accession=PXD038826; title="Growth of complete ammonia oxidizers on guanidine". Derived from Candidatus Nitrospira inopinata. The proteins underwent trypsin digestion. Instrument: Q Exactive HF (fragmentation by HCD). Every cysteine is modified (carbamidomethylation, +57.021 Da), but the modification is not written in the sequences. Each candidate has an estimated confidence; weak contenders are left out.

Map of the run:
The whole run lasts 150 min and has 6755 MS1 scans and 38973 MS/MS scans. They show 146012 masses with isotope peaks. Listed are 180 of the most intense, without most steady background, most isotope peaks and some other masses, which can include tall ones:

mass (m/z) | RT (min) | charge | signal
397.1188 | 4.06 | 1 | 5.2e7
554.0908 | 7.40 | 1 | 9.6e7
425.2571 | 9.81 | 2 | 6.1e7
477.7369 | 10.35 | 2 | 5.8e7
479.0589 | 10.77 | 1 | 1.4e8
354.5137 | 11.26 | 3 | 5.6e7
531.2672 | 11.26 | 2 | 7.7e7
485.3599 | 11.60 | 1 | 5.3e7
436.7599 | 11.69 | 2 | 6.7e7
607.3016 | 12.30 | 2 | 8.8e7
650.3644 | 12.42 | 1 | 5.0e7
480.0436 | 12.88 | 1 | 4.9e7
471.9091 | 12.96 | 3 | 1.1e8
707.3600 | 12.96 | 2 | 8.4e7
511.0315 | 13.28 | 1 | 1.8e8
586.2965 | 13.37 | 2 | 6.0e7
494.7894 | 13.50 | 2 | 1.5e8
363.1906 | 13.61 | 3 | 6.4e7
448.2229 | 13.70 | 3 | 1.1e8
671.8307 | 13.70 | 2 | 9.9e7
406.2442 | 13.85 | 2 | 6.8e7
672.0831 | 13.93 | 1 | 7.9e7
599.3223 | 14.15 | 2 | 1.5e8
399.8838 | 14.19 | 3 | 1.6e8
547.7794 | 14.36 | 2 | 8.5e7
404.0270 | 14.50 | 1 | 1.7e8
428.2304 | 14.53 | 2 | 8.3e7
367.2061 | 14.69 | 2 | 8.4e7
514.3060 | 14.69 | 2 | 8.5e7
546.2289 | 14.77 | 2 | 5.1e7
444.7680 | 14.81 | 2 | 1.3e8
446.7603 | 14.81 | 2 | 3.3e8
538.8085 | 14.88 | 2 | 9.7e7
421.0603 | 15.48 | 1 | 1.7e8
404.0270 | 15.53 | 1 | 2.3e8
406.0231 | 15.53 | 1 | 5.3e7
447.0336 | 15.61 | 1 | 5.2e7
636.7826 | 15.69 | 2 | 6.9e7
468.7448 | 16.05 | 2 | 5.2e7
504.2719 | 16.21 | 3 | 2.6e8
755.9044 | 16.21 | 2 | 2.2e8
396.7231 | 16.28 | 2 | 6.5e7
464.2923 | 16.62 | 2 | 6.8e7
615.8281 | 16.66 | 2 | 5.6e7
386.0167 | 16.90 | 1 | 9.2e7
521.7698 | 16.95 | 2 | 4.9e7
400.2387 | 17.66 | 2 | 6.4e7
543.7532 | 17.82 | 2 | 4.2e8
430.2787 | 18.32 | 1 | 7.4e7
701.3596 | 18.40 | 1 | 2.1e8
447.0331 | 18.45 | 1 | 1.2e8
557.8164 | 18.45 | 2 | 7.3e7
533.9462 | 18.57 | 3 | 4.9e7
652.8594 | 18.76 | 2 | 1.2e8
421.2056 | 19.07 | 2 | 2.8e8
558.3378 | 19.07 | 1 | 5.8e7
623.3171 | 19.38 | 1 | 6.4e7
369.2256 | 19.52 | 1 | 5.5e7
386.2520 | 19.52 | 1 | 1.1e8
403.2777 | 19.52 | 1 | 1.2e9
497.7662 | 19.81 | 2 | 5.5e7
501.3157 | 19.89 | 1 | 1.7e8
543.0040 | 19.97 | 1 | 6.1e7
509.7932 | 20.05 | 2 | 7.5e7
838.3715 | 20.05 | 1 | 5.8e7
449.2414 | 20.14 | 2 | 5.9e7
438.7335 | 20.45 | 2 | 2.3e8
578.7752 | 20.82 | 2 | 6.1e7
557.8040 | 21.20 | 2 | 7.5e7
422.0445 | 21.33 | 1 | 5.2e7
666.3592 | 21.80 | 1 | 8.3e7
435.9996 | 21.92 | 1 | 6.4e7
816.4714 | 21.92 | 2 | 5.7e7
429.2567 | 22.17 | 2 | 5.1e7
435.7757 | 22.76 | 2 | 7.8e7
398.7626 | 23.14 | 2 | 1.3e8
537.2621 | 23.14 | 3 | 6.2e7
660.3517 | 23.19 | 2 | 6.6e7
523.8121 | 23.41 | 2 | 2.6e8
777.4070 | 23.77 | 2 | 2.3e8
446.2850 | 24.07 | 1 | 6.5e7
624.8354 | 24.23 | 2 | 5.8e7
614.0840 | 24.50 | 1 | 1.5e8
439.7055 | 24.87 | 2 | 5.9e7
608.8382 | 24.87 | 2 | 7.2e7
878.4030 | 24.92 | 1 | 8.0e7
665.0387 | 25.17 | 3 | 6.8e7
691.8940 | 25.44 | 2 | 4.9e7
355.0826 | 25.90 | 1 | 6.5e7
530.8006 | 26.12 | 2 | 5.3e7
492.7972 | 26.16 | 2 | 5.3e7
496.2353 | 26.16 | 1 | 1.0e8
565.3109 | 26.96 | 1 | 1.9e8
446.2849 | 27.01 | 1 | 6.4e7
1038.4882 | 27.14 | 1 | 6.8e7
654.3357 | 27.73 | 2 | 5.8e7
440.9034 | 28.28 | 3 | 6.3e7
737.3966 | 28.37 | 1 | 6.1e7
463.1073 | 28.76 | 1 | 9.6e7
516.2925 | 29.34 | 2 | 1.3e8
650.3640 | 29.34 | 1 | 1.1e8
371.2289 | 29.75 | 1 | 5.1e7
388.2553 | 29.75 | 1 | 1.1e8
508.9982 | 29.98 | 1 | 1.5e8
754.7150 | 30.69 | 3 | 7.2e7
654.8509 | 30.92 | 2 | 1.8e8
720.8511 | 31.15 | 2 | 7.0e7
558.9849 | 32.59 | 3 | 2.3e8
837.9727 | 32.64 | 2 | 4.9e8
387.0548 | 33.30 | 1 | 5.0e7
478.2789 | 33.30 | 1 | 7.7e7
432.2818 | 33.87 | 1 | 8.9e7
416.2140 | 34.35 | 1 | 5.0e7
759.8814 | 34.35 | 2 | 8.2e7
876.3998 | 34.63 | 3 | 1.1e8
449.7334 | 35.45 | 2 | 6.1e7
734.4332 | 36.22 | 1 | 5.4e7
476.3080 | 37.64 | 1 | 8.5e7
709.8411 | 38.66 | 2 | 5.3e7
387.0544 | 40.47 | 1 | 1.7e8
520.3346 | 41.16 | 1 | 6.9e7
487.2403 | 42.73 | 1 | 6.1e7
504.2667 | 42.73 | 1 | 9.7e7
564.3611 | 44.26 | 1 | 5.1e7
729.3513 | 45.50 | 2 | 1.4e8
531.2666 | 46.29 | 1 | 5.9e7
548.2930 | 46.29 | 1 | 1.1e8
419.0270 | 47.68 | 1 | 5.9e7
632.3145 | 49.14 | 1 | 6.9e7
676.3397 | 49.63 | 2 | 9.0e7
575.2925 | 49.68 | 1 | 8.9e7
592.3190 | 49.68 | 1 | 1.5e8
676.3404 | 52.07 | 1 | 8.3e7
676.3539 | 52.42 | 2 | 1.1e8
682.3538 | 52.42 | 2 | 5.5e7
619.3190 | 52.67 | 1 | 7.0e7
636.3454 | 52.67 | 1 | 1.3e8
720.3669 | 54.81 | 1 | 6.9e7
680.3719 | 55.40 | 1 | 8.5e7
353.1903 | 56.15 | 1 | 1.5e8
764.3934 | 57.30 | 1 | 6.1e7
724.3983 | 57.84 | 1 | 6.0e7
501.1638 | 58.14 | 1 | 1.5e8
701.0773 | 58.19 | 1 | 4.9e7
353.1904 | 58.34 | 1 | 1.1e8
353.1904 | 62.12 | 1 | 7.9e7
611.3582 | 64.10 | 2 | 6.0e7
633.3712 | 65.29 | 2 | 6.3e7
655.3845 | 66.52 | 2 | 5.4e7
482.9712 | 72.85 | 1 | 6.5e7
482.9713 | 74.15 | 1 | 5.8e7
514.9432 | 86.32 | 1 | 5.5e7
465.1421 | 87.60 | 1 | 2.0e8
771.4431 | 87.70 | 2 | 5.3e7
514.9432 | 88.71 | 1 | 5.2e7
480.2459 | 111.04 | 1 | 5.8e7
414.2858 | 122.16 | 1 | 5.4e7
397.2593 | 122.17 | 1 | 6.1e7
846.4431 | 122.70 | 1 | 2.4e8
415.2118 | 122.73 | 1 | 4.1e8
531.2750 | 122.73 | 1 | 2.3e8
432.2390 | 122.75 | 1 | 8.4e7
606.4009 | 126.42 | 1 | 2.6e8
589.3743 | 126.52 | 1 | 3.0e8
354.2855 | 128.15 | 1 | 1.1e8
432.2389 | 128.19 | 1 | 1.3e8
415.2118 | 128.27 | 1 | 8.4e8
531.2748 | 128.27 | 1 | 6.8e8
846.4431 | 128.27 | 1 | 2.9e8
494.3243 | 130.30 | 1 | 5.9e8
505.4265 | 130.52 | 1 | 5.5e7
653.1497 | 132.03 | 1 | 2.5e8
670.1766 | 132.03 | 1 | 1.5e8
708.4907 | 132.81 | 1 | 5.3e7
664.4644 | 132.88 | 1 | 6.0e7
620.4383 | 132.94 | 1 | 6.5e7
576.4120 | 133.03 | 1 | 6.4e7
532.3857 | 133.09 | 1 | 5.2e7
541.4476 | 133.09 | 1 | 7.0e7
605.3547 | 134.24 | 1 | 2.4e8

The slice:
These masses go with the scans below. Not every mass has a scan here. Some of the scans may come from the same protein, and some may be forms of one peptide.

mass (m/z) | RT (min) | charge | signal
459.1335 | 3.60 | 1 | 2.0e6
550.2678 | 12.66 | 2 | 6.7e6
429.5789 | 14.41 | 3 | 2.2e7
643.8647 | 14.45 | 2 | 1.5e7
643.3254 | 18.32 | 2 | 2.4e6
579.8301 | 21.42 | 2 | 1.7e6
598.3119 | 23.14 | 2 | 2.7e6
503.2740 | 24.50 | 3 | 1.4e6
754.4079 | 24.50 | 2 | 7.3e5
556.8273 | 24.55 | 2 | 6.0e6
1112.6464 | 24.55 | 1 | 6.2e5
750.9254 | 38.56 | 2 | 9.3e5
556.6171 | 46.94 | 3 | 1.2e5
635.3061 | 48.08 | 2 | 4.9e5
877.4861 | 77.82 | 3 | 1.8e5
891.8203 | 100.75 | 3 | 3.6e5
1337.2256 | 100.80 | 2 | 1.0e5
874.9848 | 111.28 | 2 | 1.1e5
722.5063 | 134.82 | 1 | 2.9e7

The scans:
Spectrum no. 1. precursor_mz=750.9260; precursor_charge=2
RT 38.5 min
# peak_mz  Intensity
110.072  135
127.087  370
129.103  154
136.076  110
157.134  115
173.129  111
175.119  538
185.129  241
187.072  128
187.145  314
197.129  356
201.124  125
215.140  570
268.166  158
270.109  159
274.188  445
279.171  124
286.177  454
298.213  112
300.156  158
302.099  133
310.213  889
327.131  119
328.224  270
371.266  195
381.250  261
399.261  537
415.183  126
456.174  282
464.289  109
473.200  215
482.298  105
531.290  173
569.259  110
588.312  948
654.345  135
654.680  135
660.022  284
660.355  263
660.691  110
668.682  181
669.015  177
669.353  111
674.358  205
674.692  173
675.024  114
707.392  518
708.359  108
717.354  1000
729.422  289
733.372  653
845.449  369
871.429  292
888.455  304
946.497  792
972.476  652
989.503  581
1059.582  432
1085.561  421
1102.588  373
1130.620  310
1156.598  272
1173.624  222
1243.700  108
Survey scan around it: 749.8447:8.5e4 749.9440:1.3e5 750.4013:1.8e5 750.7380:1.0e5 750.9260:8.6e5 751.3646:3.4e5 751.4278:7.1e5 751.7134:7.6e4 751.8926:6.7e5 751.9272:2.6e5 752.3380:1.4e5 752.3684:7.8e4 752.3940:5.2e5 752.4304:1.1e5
Ranking: {"LTLALTK(carb)EGGAEVR": "good, 90%"}
Ion assignments:
- y1+, 175.119
- y2+, 274.188
- y5+, 531.290
- y6+, 588.312
- y7+, 717.354
- y8+, 888.455
- y9+, 989.503
- y10+, 1102.588
- y11+, 1173.624
- b2+, 215.140
- b3+, 328.224
- b4+, 399.261
- y8-NH3+, 871.429
- y9-NH3+, 972.476
- y10-NH3+, 1085.561
- y11-NH3+, 1156.598
- b2-H2O+, 197.129
- b3-H2O+, 310.213
- b4-H2O+, 381.250
- a2+, 187.145
- a4+, 371.266
- int(LA-CO), 157.134
- int(LA), 185.129
- int(EG), 187.072
- int(TLA-H2O), 268.166
- int(TLA), 286.177
- int(LAL), 298.213
- int(AEV), 300.156

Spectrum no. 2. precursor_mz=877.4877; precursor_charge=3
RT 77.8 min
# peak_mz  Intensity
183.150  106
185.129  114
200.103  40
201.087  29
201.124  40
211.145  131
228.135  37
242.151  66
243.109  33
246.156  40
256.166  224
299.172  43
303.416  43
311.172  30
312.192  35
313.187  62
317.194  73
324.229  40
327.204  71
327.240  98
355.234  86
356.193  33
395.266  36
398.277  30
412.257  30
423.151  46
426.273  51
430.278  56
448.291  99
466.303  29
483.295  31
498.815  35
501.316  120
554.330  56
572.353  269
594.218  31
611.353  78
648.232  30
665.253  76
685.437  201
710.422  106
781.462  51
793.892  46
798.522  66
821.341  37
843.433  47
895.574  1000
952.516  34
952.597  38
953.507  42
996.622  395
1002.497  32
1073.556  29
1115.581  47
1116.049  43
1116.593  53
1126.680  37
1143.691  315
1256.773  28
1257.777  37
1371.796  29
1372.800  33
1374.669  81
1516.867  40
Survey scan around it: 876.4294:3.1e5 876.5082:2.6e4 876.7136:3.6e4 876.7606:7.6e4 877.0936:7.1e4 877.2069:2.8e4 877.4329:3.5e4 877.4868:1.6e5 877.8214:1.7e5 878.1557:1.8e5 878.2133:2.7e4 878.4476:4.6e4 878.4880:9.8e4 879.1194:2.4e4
Ranking: {"LAAVAQGVAGNYGSDLFTPLLAAIAAR": "firm, 99%"}
Ion assignments:
- y2+, 246.156
- y3+, 317.194
- y4+, 430.278
- y5+, 501.316
- y6+, 572.353
- y7+, 685.437
- y8+, 798.522
- y9+, 895.574
- y9++, 448.291
- y10+, 996.622
- y10++, 498.815
- y11+, 1143.691
- y12+, 1256.773
- y13+, 1371.796
- b2+, 185.129
- b3+, 256.166
- b4+, 355.234
- b5+, 426.273
- b6+, 554.330
- b7+, 611.353
- b8+, 710.422
- b9+, 781.462
- b11+, 952.516
- b12+, 1115.581
- b15+, 1374.669
- a4+, 327.240
- a5+, 398.277
- int(PL-CO), 183.150
- int(AQ), 200.103
- int(PL), 211.145
- int(GVA), 228.135
- int(AAV), 242.151
- int(AGN), 243.109
- int(VAQ), 299.172
- int(TPL), 312.192
- int(AAVA), 313.187
- int(PLL), 324.229
- int(AAIA), 327.204
- int(VAQG), 356.193
- int(PLLA), 395.266
- int(YGSD), 423.151
- int(PLLAA), 466.303
- b12+ isotope, 1116.593
- y12+ isotope, 1257.777
- y13+ isotope, 1372.800

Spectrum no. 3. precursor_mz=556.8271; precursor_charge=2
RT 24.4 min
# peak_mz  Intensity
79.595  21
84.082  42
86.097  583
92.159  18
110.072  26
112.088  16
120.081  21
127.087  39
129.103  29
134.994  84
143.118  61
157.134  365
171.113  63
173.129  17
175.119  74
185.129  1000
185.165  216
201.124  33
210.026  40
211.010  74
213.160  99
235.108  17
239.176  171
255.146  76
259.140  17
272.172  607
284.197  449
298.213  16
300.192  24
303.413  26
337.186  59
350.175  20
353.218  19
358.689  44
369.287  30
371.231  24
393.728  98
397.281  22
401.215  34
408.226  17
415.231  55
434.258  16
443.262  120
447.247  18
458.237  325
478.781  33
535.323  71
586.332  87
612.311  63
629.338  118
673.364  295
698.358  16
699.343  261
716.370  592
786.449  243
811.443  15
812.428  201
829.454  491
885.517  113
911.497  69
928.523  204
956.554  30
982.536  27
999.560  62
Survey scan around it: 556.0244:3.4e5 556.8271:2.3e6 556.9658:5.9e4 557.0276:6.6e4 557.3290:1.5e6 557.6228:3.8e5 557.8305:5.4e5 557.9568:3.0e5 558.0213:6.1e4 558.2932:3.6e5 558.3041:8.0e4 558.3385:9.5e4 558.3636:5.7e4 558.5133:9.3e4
Ranking: {"LAVLSK(carb)GEPR": "good, 90%"}
Ion assignments:
- y1+, 175.119
- y2+, 272.172
- y3+, 401.215
- y4+, 458.237
- y5+, 629.338
- y6+, 716.370
- y6++, 358.689
- y7+, 829.454
- y7++, 415.231
- y8+, 928.523
- y9+, 999.560
- b2+, 185.129
- b3+, 284.197
- b4+, 397.281
- y2-NH3+, 255.146
- y5-NH3+, 612.311
- y6-H2O+, 698.358
- y6-NH3+, 699.343
- y6-NH3++, 350.175
- y7-H2O+, 811.443
- y7-NH3+, 812.428
- y8-NH3+, 911.497
- y9-NH3+, 982.536
- a2+, 157.134
- a4+, 369.287
- int(AV-CO), 143.118
- int(AV), 171.113
- int(LS-CO), 173.129
- int(VL-CO), 185.165
- int(LS), 201.124
- int(VL), 213.160
- int(SK(carb)), 259.140
- int(VLS), 300.192
- int(AVLS), 371.231
- imm. L/I, 86.097
- imm. R-NH3, 112.088

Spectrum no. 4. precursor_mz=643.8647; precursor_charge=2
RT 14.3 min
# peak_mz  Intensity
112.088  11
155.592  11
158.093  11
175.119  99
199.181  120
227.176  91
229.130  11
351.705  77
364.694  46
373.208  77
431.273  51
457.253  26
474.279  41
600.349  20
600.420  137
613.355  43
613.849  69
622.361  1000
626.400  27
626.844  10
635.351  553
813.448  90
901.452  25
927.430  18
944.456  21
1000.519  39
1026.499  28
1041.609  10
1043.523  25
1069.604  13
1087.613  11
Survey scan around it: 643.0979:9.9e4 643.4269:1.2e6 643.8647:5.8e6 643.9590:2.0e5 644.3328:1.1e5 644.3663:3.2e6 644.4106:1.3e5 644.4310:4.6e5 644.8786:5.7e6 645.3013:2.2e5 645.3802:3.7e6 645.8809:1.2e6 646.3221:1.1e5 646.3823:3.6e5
Ranking: {"LIVTDRDGK(carb)AR": "tentative, 40%"}
Ion assignments:
- y1+, 175.119
- y4+, 474.279
- y6++, 373.208
- b2+, 227.176
- b7+, 813.448
- y1-NH3+, 158.093
- y2-NH3+, 229.130
- y4-NH3+, 457.253
- y6-NH3++, 364.694
- y8-NH3+, 944.456
- y9-NH3+, 1043.523
- a2+, 199.181
- precursor-NH3++, 635.351
- imm. R-NH3, 112.088

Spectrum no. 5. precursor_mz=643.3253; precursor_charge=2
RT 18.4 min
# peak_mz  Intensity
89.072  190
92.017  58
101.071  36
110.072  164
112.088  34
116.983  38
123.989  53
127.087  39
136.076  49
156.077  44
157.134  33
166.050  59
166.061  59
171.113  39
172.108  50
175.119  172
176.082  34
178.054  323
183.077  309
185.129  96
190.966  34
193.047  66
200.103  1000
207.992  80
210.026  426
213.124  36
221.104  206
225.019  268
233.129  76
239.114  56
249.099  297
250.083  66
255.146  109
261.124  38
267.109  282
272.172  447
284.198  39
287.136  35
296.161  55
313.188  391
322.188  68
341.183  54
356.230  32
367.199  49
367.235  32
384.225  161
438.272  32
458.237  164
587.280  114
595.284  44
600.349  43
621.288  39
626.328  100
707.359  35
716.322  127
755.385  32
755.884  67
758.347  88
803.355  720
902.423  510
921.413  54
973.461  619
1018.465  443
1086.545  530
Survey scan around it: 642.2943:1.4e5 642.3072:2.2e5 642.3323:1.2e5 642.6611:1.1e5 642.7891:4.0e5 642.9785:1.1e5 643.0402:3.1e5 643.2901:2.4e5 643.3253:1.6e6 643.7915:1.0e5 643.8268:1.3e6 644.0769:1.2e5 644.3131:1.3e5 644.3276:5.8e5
Ranking: {"AQLAVSEEGEPR": "firm, 99%"}
Ion assignments:
- y1+, 175.119
- y2+, 272.172
- y4+, 458.237
- y5+, 587.280
- y6+, 716.322
- y7+, 803.355
- y8+, 902.423
- y9+, 973.461
- y10+, 1086.545
- b2+, 200.103
- b3+, 313.188
- b4+, 384.225
- y2-NH3+, 255.146
- b2-NH3+, 183.077
- b3-NH3+, 296.161
- b4-NH3+, 367.199
- a2+, 172.108
- a4+, 356.230
- int(LA-CO), 157.134
- int(AV), 171.113
- int(LA), 185.129
- int(LAV), 284.198
- imm. Q, 101.071
- imm. R-NH3, 112.088

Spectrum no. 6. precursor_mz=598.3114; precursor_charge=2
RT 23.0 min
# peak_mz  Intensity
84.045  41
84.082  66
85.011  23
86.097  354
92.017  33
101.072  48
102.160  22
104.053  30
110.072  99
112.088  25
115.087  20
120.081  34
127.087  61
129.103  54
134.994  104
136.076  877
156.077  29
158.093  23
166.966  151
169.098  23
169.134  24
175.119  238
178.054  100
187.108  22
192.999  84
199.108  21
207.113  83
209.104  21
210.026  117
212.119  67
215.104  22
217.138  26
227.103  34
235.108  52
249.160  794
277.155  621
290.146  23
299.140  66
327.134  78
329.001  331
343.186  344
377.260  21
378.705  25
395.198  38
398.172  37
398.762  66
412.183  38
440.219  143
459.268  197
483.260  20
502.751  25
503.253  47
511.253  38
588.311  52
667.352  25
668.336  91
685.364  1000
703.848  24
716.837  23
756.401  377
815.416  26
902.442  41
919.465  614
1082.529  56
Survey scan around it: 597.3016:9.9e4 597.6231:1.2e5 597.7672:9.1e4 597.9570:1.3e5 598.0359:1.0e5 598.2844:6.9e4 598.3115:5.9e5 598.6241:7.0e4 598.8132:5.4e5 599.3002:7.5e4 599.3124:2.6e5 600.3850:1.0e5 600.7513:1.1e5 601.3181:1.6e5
Ranking: {"LYYAPEGQVR": "firm, 99%"}
Ion assignments:
- y1+, 175.119
- y4+, 459.268
- y5+, 588.311
- y6+, 685.364
- y6++, 343.186
- y7+, 756.401
- y7++, 378.705
- y8+, 919.465
- y9+, 1082.529
- b2+, 277.155
- b3+, 440.219
- b4+, 511.253
- y1-NH3+, 158.093
- y6-H2O+, 667.352
- y6-NH3+, 668.336
- y8-NH3+, 902.442
- a2+, 249.160
- a4+, 483.260
- int(AP), 169.098
- int(PE-CO), 199.108
- int(YA-CO), 207.113
- int(PE), 227.103
- int(YA), 235.108
- int(YY-CO), 299.140
- int(YY), 327.134
- int(YYA), 398.172
- int(PEGQ), 412.183
- imm. E-H2O, 84.045
- imm. L/I, 86.097
- imm. Q, 101.072
- imm. R-NH3, 112.088
- imm. Y, 136.076

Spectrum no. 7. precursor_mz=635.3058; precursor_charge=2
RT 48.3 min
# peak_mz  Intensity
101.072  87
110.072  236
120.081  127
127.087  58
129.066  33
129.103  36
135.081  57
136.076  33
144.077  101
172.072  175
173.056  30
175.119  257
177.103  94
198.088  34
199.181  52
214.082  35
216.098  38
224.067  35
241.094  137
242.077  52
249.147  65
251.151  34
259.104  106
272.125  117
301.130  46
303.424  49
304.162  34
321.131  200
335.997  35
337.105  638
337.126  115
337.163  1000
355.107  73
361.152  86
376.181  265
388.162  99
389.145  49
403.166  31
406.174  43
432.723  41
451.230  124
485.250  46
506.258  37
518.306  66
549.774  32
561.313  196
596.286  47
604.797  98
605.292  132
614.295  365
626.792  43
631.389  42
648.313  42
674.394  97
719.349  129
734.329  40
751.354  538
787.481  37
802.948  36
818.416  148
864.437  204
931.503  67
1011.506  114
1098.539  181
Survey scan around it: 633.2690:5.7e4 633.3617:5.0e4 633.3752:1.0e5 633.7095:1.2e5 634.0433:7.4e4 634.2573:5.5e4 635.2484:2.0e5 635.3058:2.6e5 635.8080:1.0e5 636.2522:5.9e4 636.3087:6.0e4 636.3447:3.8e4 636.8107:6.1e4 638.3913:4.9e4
Ranking: {"(carb)-QSFIHYFER": "good, 90%"}
Ion assignments:
- y1+, 175.119
- y2+, 304.162
- y3+, 451.230
- y4+, 614.295
- y5+, 751.354
- y5++, 376.181
- y6+, 864.437
- y6++, 432.723
- y7+, 1011.506
- y7++, 506.258
- y8+, 1098.539
- y8++, 549.774
- b1+, 172.072
- b2+, 259.104
- b3+, 406.174
- y4-H2O+, 596.286
- y5-NH3+, 734.329
- b2-H2O+, 241.094
- b2-NH3+, 242.077
- b3-H2O+, 388.162
- b3-NH3+, 389.145
- a1+, 144.077
- precursor-NH3++, 626.792
- int(IH), 251.151
- int(HY), 301.130
- int(SFIH), 485.250
- imm. Q, 101.072
- imm. H, 110.072
- imm. F, 120.081
- imm. Y, 136.076

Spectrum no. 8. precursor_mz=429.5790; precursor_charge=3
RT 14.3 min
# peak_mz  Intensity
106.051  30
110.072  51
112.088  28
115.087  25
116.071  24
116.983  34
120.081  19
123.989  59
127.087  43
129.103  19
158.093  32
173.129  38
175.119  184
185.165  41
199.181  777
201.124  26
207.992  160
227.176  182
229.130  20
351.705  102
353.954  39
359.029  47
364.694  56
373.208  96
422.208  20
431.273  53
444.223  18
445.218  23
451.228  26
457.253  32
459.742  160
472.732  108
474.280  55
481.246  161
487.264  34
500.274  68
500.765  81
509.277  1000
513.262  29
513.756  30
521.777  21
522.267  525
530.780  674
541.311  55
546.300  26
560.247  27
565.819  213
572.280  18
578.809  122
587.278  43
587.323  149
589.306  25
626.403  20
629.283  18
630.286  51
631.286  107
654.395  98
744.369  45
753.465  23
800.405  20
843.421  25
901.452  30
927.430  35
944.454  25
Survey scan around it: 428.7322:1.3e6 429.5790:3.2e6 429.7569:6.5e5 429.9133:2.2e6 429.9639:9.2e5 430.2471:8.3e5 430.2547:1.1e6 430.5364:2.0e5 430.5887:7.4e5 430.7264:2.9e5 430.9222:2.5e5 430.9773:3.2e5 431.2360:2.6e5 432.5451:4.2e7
Ranking: {"LIVTDRDGK(carb)AR": "good, 90%"}
Ion assignments:
- y1+, 175.119
- y4+, 474.280
- y5+, 589.306
- y6++, 373.208
- y8++, 481.246
- y9++, 530.780
- y10++, 587.323
- b2+, 227.176
- y1-NH3+, 158.093
- y2-NH3+, 229.130
- y4-NH3+, 457.253
- y5-NH3+, 572.280
- y6-NH3++, 364.694
- y7-NH3++, 422.208
- y8-NH3+, 944.454
- y8-NH3++, 472.732
- y9-H2O++, 521.777
- y9-NH3++, 522.267
- y10-NH3++, 578.809
- a2+, 199.181
- int(VT-CO), 173.129
- int(VT), 201.124
- imm. R-NH3, 112.088

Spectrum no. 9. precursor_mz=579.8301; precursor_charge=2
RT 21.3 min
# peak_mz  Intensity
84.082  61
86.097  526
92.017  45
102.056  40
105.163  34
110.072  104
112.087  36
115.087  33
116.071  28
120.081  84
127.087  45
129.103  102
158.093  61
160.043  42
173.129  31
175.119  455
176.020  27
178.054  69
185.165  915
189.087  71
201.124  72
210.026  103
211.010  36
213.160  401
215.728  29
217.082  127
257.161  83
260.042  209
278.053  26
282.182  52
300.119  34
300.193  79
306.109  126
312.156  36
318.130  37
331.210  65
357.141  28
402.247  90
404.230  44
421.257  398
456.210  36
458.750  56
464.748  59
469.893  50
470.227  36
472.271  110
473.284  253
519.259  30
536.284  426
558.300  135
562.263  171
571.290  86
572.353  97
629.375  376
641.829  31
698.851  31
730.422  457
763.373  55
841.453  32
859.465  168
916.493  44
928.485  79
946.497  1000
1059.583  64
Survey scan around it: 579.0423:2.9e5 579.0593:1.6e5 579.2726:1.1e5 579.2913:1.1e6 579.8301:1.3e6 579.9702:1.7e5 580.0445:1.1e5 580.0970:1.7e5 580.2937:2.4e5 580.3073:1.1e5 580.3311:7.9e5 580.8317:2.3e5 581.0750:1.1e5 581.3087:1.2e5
Ranking: {"VLSETGVAAGVR": "firm, 99%"}
Ion assignments:
- y1+, 175.119
- y3+, 331.210
- y4+, 402.247
- y5+, 473.284
- y6+, 572.353
- y7+, 629.375
- y8+, 730.422
- y9+, 859.465
- y10+, 946.497
- y11+, 1059.583
- b2+, 213.160
- b3+, 300.193
- y1-NH3+, 158.093
- y2-NH3+, 257.161
- y9-H2O+, 841.453
- y10-H2O+, 928.485
- y10-H2O++, 464.748
- b3-H2O+, 282.182
- a2+, 185.165
- int(LS-CO), 173.129
- int(SE-CO), 189.087
- int(LS), 201.124
- int(SE), 217.082
- int(SET-H2O), 300.119
- int(SET), 318.130
- imm. L/I, 86.097
- imm. E, 102.056
- imm. R-NH3, 112.087

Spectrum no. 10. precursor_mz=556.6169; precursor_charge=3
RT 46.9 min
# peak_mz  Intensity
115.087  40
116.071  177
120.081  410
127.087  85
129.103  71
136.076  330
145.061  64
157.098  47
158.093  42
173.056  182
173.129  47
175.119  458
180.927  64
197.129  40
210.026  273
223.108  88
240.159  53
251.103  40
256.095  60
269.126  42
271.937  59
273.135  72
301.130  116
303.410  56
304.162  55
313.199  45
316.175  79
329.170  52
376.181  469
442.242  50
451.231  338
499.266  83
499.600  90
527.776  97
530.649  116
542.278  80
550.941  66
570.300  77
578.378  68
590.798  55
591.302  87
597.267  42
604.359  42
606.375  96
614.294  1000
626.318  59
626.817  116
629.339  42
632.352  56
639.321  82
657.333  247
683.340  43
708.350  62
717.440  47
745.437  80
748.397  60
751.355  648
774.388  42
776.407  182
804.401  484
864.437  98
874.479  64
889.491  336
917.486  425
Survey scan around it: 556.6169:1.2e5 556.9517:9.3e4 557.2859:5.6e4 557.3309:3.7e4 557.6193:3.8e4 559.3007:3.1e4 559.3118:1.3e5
Against scan 7, this peptide measures about 398.23 Da heavier. Recurring here: scan 7's y1+, y2+, y3+, y4+, y5+, y5++ and y6+. Moved by the same mass: scan 7's b1+ to 570.300 (b4+ here), b2+ to 657.333 (b5+ here), b3+ to 804.401 (b6+ here).
Ranking: {"(carb)-ELRQSFIHYFER": "good, 90%"}
Ion assignments:
- y1+, 175.119
- y2+, 304.162
- y3+, 451.231
- y4+, 614.294
- y5+, 751.355
- y5++, 376.181
- y6+, 864.437
- y11++, 748.397
- y11+++, 499.266
- b1+, 173.056
- b3+, 442.242
- b4+, 570.300
- b5+, 657.333
- b5++, 329.170
- b6+, 804.401
- b7+, 917.486
- b8++, 527.776
- y1-NH3+, 158.093
- y4-NH3+, 597.267
- y10-NH3++, 683.340
- b5-H2O+, 639.321
- a1+, 145.061
- a5+, 629.339
- a6+, 776.407
- a7+, 889.491
- precursor-NH3+++, 550.941
- int(HY-CO), 273.135
- int(HY), 301.130
- imm. F, 120.081
- imm. Y, 136.076
- y11+++ isotope, 499.600

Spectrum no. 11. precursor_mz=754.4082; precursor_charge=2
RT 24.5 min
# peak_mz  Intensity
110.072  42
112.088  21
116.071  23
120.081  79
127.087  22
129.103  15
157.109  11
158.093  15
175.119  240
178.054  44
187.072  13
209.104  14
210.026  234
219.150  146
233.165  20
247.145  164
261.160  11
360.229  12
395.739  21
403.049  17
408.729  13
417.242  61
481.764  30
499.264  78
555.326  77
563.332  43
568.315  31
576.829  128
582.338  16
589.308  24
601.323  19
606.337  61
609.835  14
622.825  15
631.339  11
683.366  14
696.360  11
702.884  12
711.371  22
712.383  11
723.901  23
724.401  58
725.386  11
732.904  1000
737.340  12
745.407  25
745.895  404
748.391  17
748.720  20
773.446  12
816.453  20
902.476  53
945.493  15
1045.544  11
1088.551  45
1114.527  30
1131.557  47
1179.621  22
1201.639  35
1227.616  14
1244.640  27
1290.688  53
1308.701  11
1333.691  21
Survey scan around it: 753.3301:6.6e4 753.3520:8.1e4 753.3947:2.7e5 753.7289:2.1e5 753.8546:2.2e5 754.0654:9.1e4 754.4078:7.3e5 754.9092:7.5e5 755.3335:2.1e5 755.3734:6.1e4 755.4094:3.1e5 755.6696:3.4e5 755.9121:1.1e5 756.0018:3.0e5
Ranking: {"VFLGEEARPYK(carb)R": "good, 85%"}
Ion assignments:
- y1+, 175.119
- y4+, 606.337
- y7++, 481.764
- y10++, 631.339
- b2+, 247.145
- b3+, 360.229
- b8+, 902.476
- b11+, 1333.691
- y1-H2O+, 157.109
- y1-NH3+, 158.093
- y4-NH3+, 589.308
- y6-NH3+, 816.453
- y6-NH3++, 408.729
- y7-NH3+, 945.493
- y9-NH3+, 1131.557
- y10-NH3+, 1244.640
- y10-NH3++, 622.825
- y11-NH3++, 696.360
- a2+, 219.150
- precursor-H2O++, 745.407
- precursor-NH3++, 745.895
- imm. R-NH3, 112.088
- imm. F, 120.081

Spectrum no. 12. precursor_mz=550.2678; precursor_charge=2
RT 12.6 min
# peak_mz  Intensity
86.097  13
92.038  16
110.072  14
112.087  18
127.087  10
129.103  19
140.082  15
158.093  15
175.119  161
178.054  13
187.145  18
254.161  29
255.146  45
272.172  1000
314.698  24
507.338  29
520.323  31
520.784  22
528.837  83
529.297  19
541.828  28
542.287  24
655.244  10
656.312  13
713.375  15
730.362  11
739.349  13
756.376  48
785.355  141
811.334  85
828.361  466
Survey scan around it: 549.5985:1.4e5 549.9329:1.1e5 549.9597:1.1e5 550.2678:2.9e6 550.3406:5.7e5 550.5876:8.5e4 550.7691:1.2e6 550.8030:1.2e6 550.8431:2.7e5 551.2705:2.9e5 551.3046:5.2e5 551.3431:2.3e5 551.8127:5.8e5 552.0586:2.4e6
Ranking: {"(carb)-LNNRDGDPR": "tentative, 40%"}
Ion assignments:
- y1+, 175.119
- y2+, 272.172
- b5+, 656.312
- b7+, 828.361
- y1-NH3+, 158.093
- y2-H2O+, 254.161
- y2-NH3+, 255.146
- b7-NH3+, 811.334
- a1+, 129.103
- imm. L/I, 86.097
- imm. R-NH3, 112.087

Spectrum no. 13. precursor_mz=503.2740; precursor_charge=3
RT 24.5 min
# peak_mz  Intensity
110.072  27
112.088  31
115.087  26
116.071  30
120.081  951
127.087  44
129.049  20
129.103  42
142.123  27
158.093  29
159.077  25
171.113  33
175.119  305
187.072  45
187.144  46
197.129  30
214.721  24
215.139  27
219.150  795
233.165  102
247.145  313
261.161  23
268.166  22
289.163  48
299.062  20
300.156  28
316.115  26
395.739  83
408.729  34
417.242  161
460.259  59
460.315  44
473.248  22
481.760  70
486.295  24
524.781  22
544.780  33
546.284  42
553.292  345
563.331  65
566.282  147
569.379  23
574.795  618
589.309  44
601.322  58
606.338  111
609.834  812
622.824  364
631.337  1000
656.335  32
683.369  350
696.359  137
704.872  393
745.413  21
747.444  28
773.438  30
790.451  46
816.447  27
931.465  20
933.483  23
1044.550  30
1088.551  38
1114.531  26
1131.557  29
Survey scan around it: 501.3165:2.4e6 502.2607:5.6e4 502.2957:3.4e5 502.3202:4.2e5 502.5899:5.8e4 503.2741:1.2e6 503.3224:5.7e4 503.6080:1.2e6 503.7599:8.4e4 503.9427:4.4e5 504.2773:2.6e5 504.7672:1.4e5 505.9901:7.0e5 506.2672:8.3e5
Ranking: unidentified

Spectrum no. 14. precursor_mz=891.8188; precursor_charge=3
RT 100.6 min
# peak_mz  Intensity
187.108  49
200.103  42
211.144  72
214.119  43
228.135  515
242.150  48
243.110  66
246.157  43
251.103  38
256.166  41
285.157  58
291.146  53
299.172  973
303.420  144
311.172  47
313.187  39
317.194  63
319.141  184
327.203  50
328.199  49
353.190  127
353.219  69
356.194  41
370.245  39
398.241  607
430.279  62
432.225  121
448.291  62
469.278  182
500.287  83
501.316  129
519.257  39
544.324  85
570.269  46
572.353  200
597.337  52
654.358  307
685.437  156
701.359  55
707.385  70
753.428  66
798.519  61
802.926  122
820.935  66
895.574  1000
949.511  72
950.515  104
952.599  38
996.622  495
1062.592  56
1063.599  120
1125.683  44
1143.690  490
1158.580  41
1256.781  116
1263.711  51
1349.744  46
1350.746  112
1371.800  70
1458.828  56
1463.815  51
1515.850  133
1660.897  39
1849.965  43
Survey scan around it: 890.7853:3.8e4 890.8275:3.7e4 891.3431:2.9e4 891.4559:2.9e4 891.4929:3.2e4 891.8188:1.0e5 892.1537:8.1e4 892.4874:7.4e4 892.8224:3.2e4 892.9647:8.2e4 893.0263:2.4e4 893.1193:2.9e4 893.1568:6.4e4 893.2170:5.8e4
Compared with scan 2, this peptide measures about 42.99 Da heavier. The peaks in common include scan 2's y7+, y8+, y9+, y9++, y10+, y11+, y12+ and y13+. Moved by the same mass: that scan's b5+ to 469.278, b6+ to 597.337, b7+ to 654.358, b8+ to 753.428.
Ranking: {"(carb)-LAAVAQGVAGNYGSDLFTPLLAAIAAR": "good, 90%"}
Ion assignments:
- y2+, 246.157
- y3+, 317.194
- y4+, 430.279
- y5+, 501.316
- y6+, 572.353
- y7+, 685.437
- y8+, 798.519
- y9+, 895.574
- y9++, 448.291
- y10+, 996.622
- y11+, 1143.690
- y12+, 1256.781
- y13+, 1371.800
- y14+, 1458.828
- y15+, 1515.850
- b2+, 228.135
- b3+, 299.172
- b4+, 398.241
- b5+, 469.278
- b6+, 597.337
- b7+, 654.358
- b8+, 753.428
- y11-H2O+, 1125.683
- y16-H2O+, 1660.897
- a4+, 370.245
- int(AQ), 200.103
- int(PL), 211.144
- int(AAV), 242.150
- int(AGN), 243.110
- int(LAA), 256.166
- int(QGV), 285.157
- int(AAVA), 313.187
- int(AAIA), 327.203
- int(VAQG), 356.194

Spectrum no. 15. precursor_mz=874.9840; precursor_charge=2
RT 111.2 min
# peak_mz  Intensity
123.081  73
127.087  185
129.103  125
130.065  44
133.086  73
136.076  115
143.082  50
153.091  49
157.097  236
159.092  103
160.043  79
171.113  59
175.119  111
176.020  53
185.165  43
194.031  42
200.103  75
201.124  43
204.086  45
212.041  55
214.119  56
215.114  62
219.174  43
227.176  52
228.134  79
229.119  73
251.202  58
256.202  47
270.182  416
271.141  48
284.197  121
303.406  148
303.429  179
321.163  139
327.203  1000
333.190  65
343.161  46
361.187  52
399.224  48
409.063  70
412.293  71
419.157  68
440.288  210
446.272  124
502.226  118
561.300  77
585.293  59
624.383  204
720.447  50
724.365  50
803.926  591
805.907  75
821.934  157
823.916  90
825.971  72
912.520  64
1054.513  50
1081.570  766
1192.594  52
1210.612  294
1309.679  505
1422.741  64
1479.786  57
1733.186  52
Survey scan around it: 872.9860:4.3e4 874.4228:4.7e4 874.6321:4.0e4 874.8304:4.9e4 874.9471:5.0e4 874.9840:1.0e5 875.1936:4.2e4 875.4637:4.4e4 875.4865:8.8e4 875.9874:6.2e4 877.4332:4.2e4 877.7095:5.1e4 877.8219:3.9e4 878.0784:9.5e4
Ranking: {"(carb)-LLGIVEPFLYDLTGR": "good, 90%"}
Ion assignments:
- y1+, 175.119
- y3+, 333.190
- y4+, 446.272
- y5+, 561.300
- y6+, 724.365
- y9+, 1081.570
- y10+, 1210.612
- y11+, 1309.679
- y13+, 1479.786
- b1+, 157.097
- b2+, 270.182
- b3+, 327.203
- b4+, 440.288
- b8+, 912.520
- y2-NH3+, 215.114
- y10-H2O+, 1192.594
- a1+, 129.103
- a4+, 412.293
- int(LG), 171.113
- int(VE-CO), 201.124
- int(VE), 229.119
- int(LGI), 284.197
- int(GIVE), 399.224
- imm. Y, 136.076

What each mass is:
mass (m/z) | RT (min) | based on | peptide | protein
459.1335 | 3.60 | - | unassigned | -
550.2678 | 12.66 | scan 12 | (carb)-LNNRDGDPR (only a guess) | Uncharacterized protein (A0A0S4KTF0), if the peptide is right
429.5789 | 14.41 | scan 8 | LIVTDRDGK(carb)AR | Uncharacterized protein (A0A0S4KTF0)
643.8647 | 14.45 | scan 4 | LIVTDRDGK(carb)AR (only a guess) | Uncharacterized protein (A0A0S4KTF0), if the peptide is right
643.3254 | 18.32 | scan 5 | AQLAVSEEGEPR | Uncharacterized protein (A0A0S4KTF0)
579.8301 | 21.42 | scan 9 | VLSETGVAAGVR | alaS
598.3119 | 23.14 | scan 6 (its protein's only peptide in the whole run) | LYYAPEGQVR | Uncharacterized protein (A0A0S4KYC8) (rests on one peptide)
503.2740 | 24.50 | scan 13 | unassigned | -
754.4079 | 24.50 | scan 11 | VFLGEEARPYK(carb)R | alaS
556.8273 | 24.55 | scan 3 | LAVLSK(carb)GEPR | Uncharacterized protein (A0A0S4KTF0)
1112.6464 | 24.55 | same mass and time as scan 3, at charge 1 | LAVLSK(carb)GEPR | Uncharacterized protein (A0A0S4KTF0)
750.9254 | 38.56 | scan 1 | LTLALTK(carb)EGGAEVR | Uncharacterized protein (A0A0S4KTF0)
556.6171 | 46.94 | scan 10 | (carb)-ELRQSFIHYFER | alaS
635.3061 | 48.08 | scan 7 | (carb)-QSFIHYFER | alaS
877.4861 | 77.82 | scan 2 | LAAVAQGVAGNYGSDLFTPLLAAIAAR | alaS
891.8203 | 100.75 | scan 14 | (carb)-LAAVAQGVAGNYGSDLFTPLLAAIAAR | alaS
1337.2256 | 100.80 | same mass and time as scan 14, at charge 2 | (carb)-LAAVAQGVAGNYGSDLFTPLLAAIAAR | alaS
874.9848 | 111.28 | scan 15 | (carb)-LLGIVEPFLYDLTGR | alaS
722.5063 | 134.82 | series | probably an ethoxylated polymer, in a series with steps of C2H4O | -

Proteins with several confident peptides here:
- Scans 1, 3, 5 and 8: 4 peptides of Uncharacterized protein (NITINOP_0677, A0A0S4KTF0, Candidatus Nitrospira). These scans cover residues 50-72, 84-97 and 109-118 of its 373 residues. Scans 4 and 12 may belong here too.
- Scans 2, 7, 9, 10, 11, 14 and 15: 6 peptides of Alanine--tRNA ligase (alaS, A0A0S4KVW4, Candidatus Nitrospira). These scans cover residues 7-18, 50-61, 232-258, 315-329 and 683-694 of its 877 residues.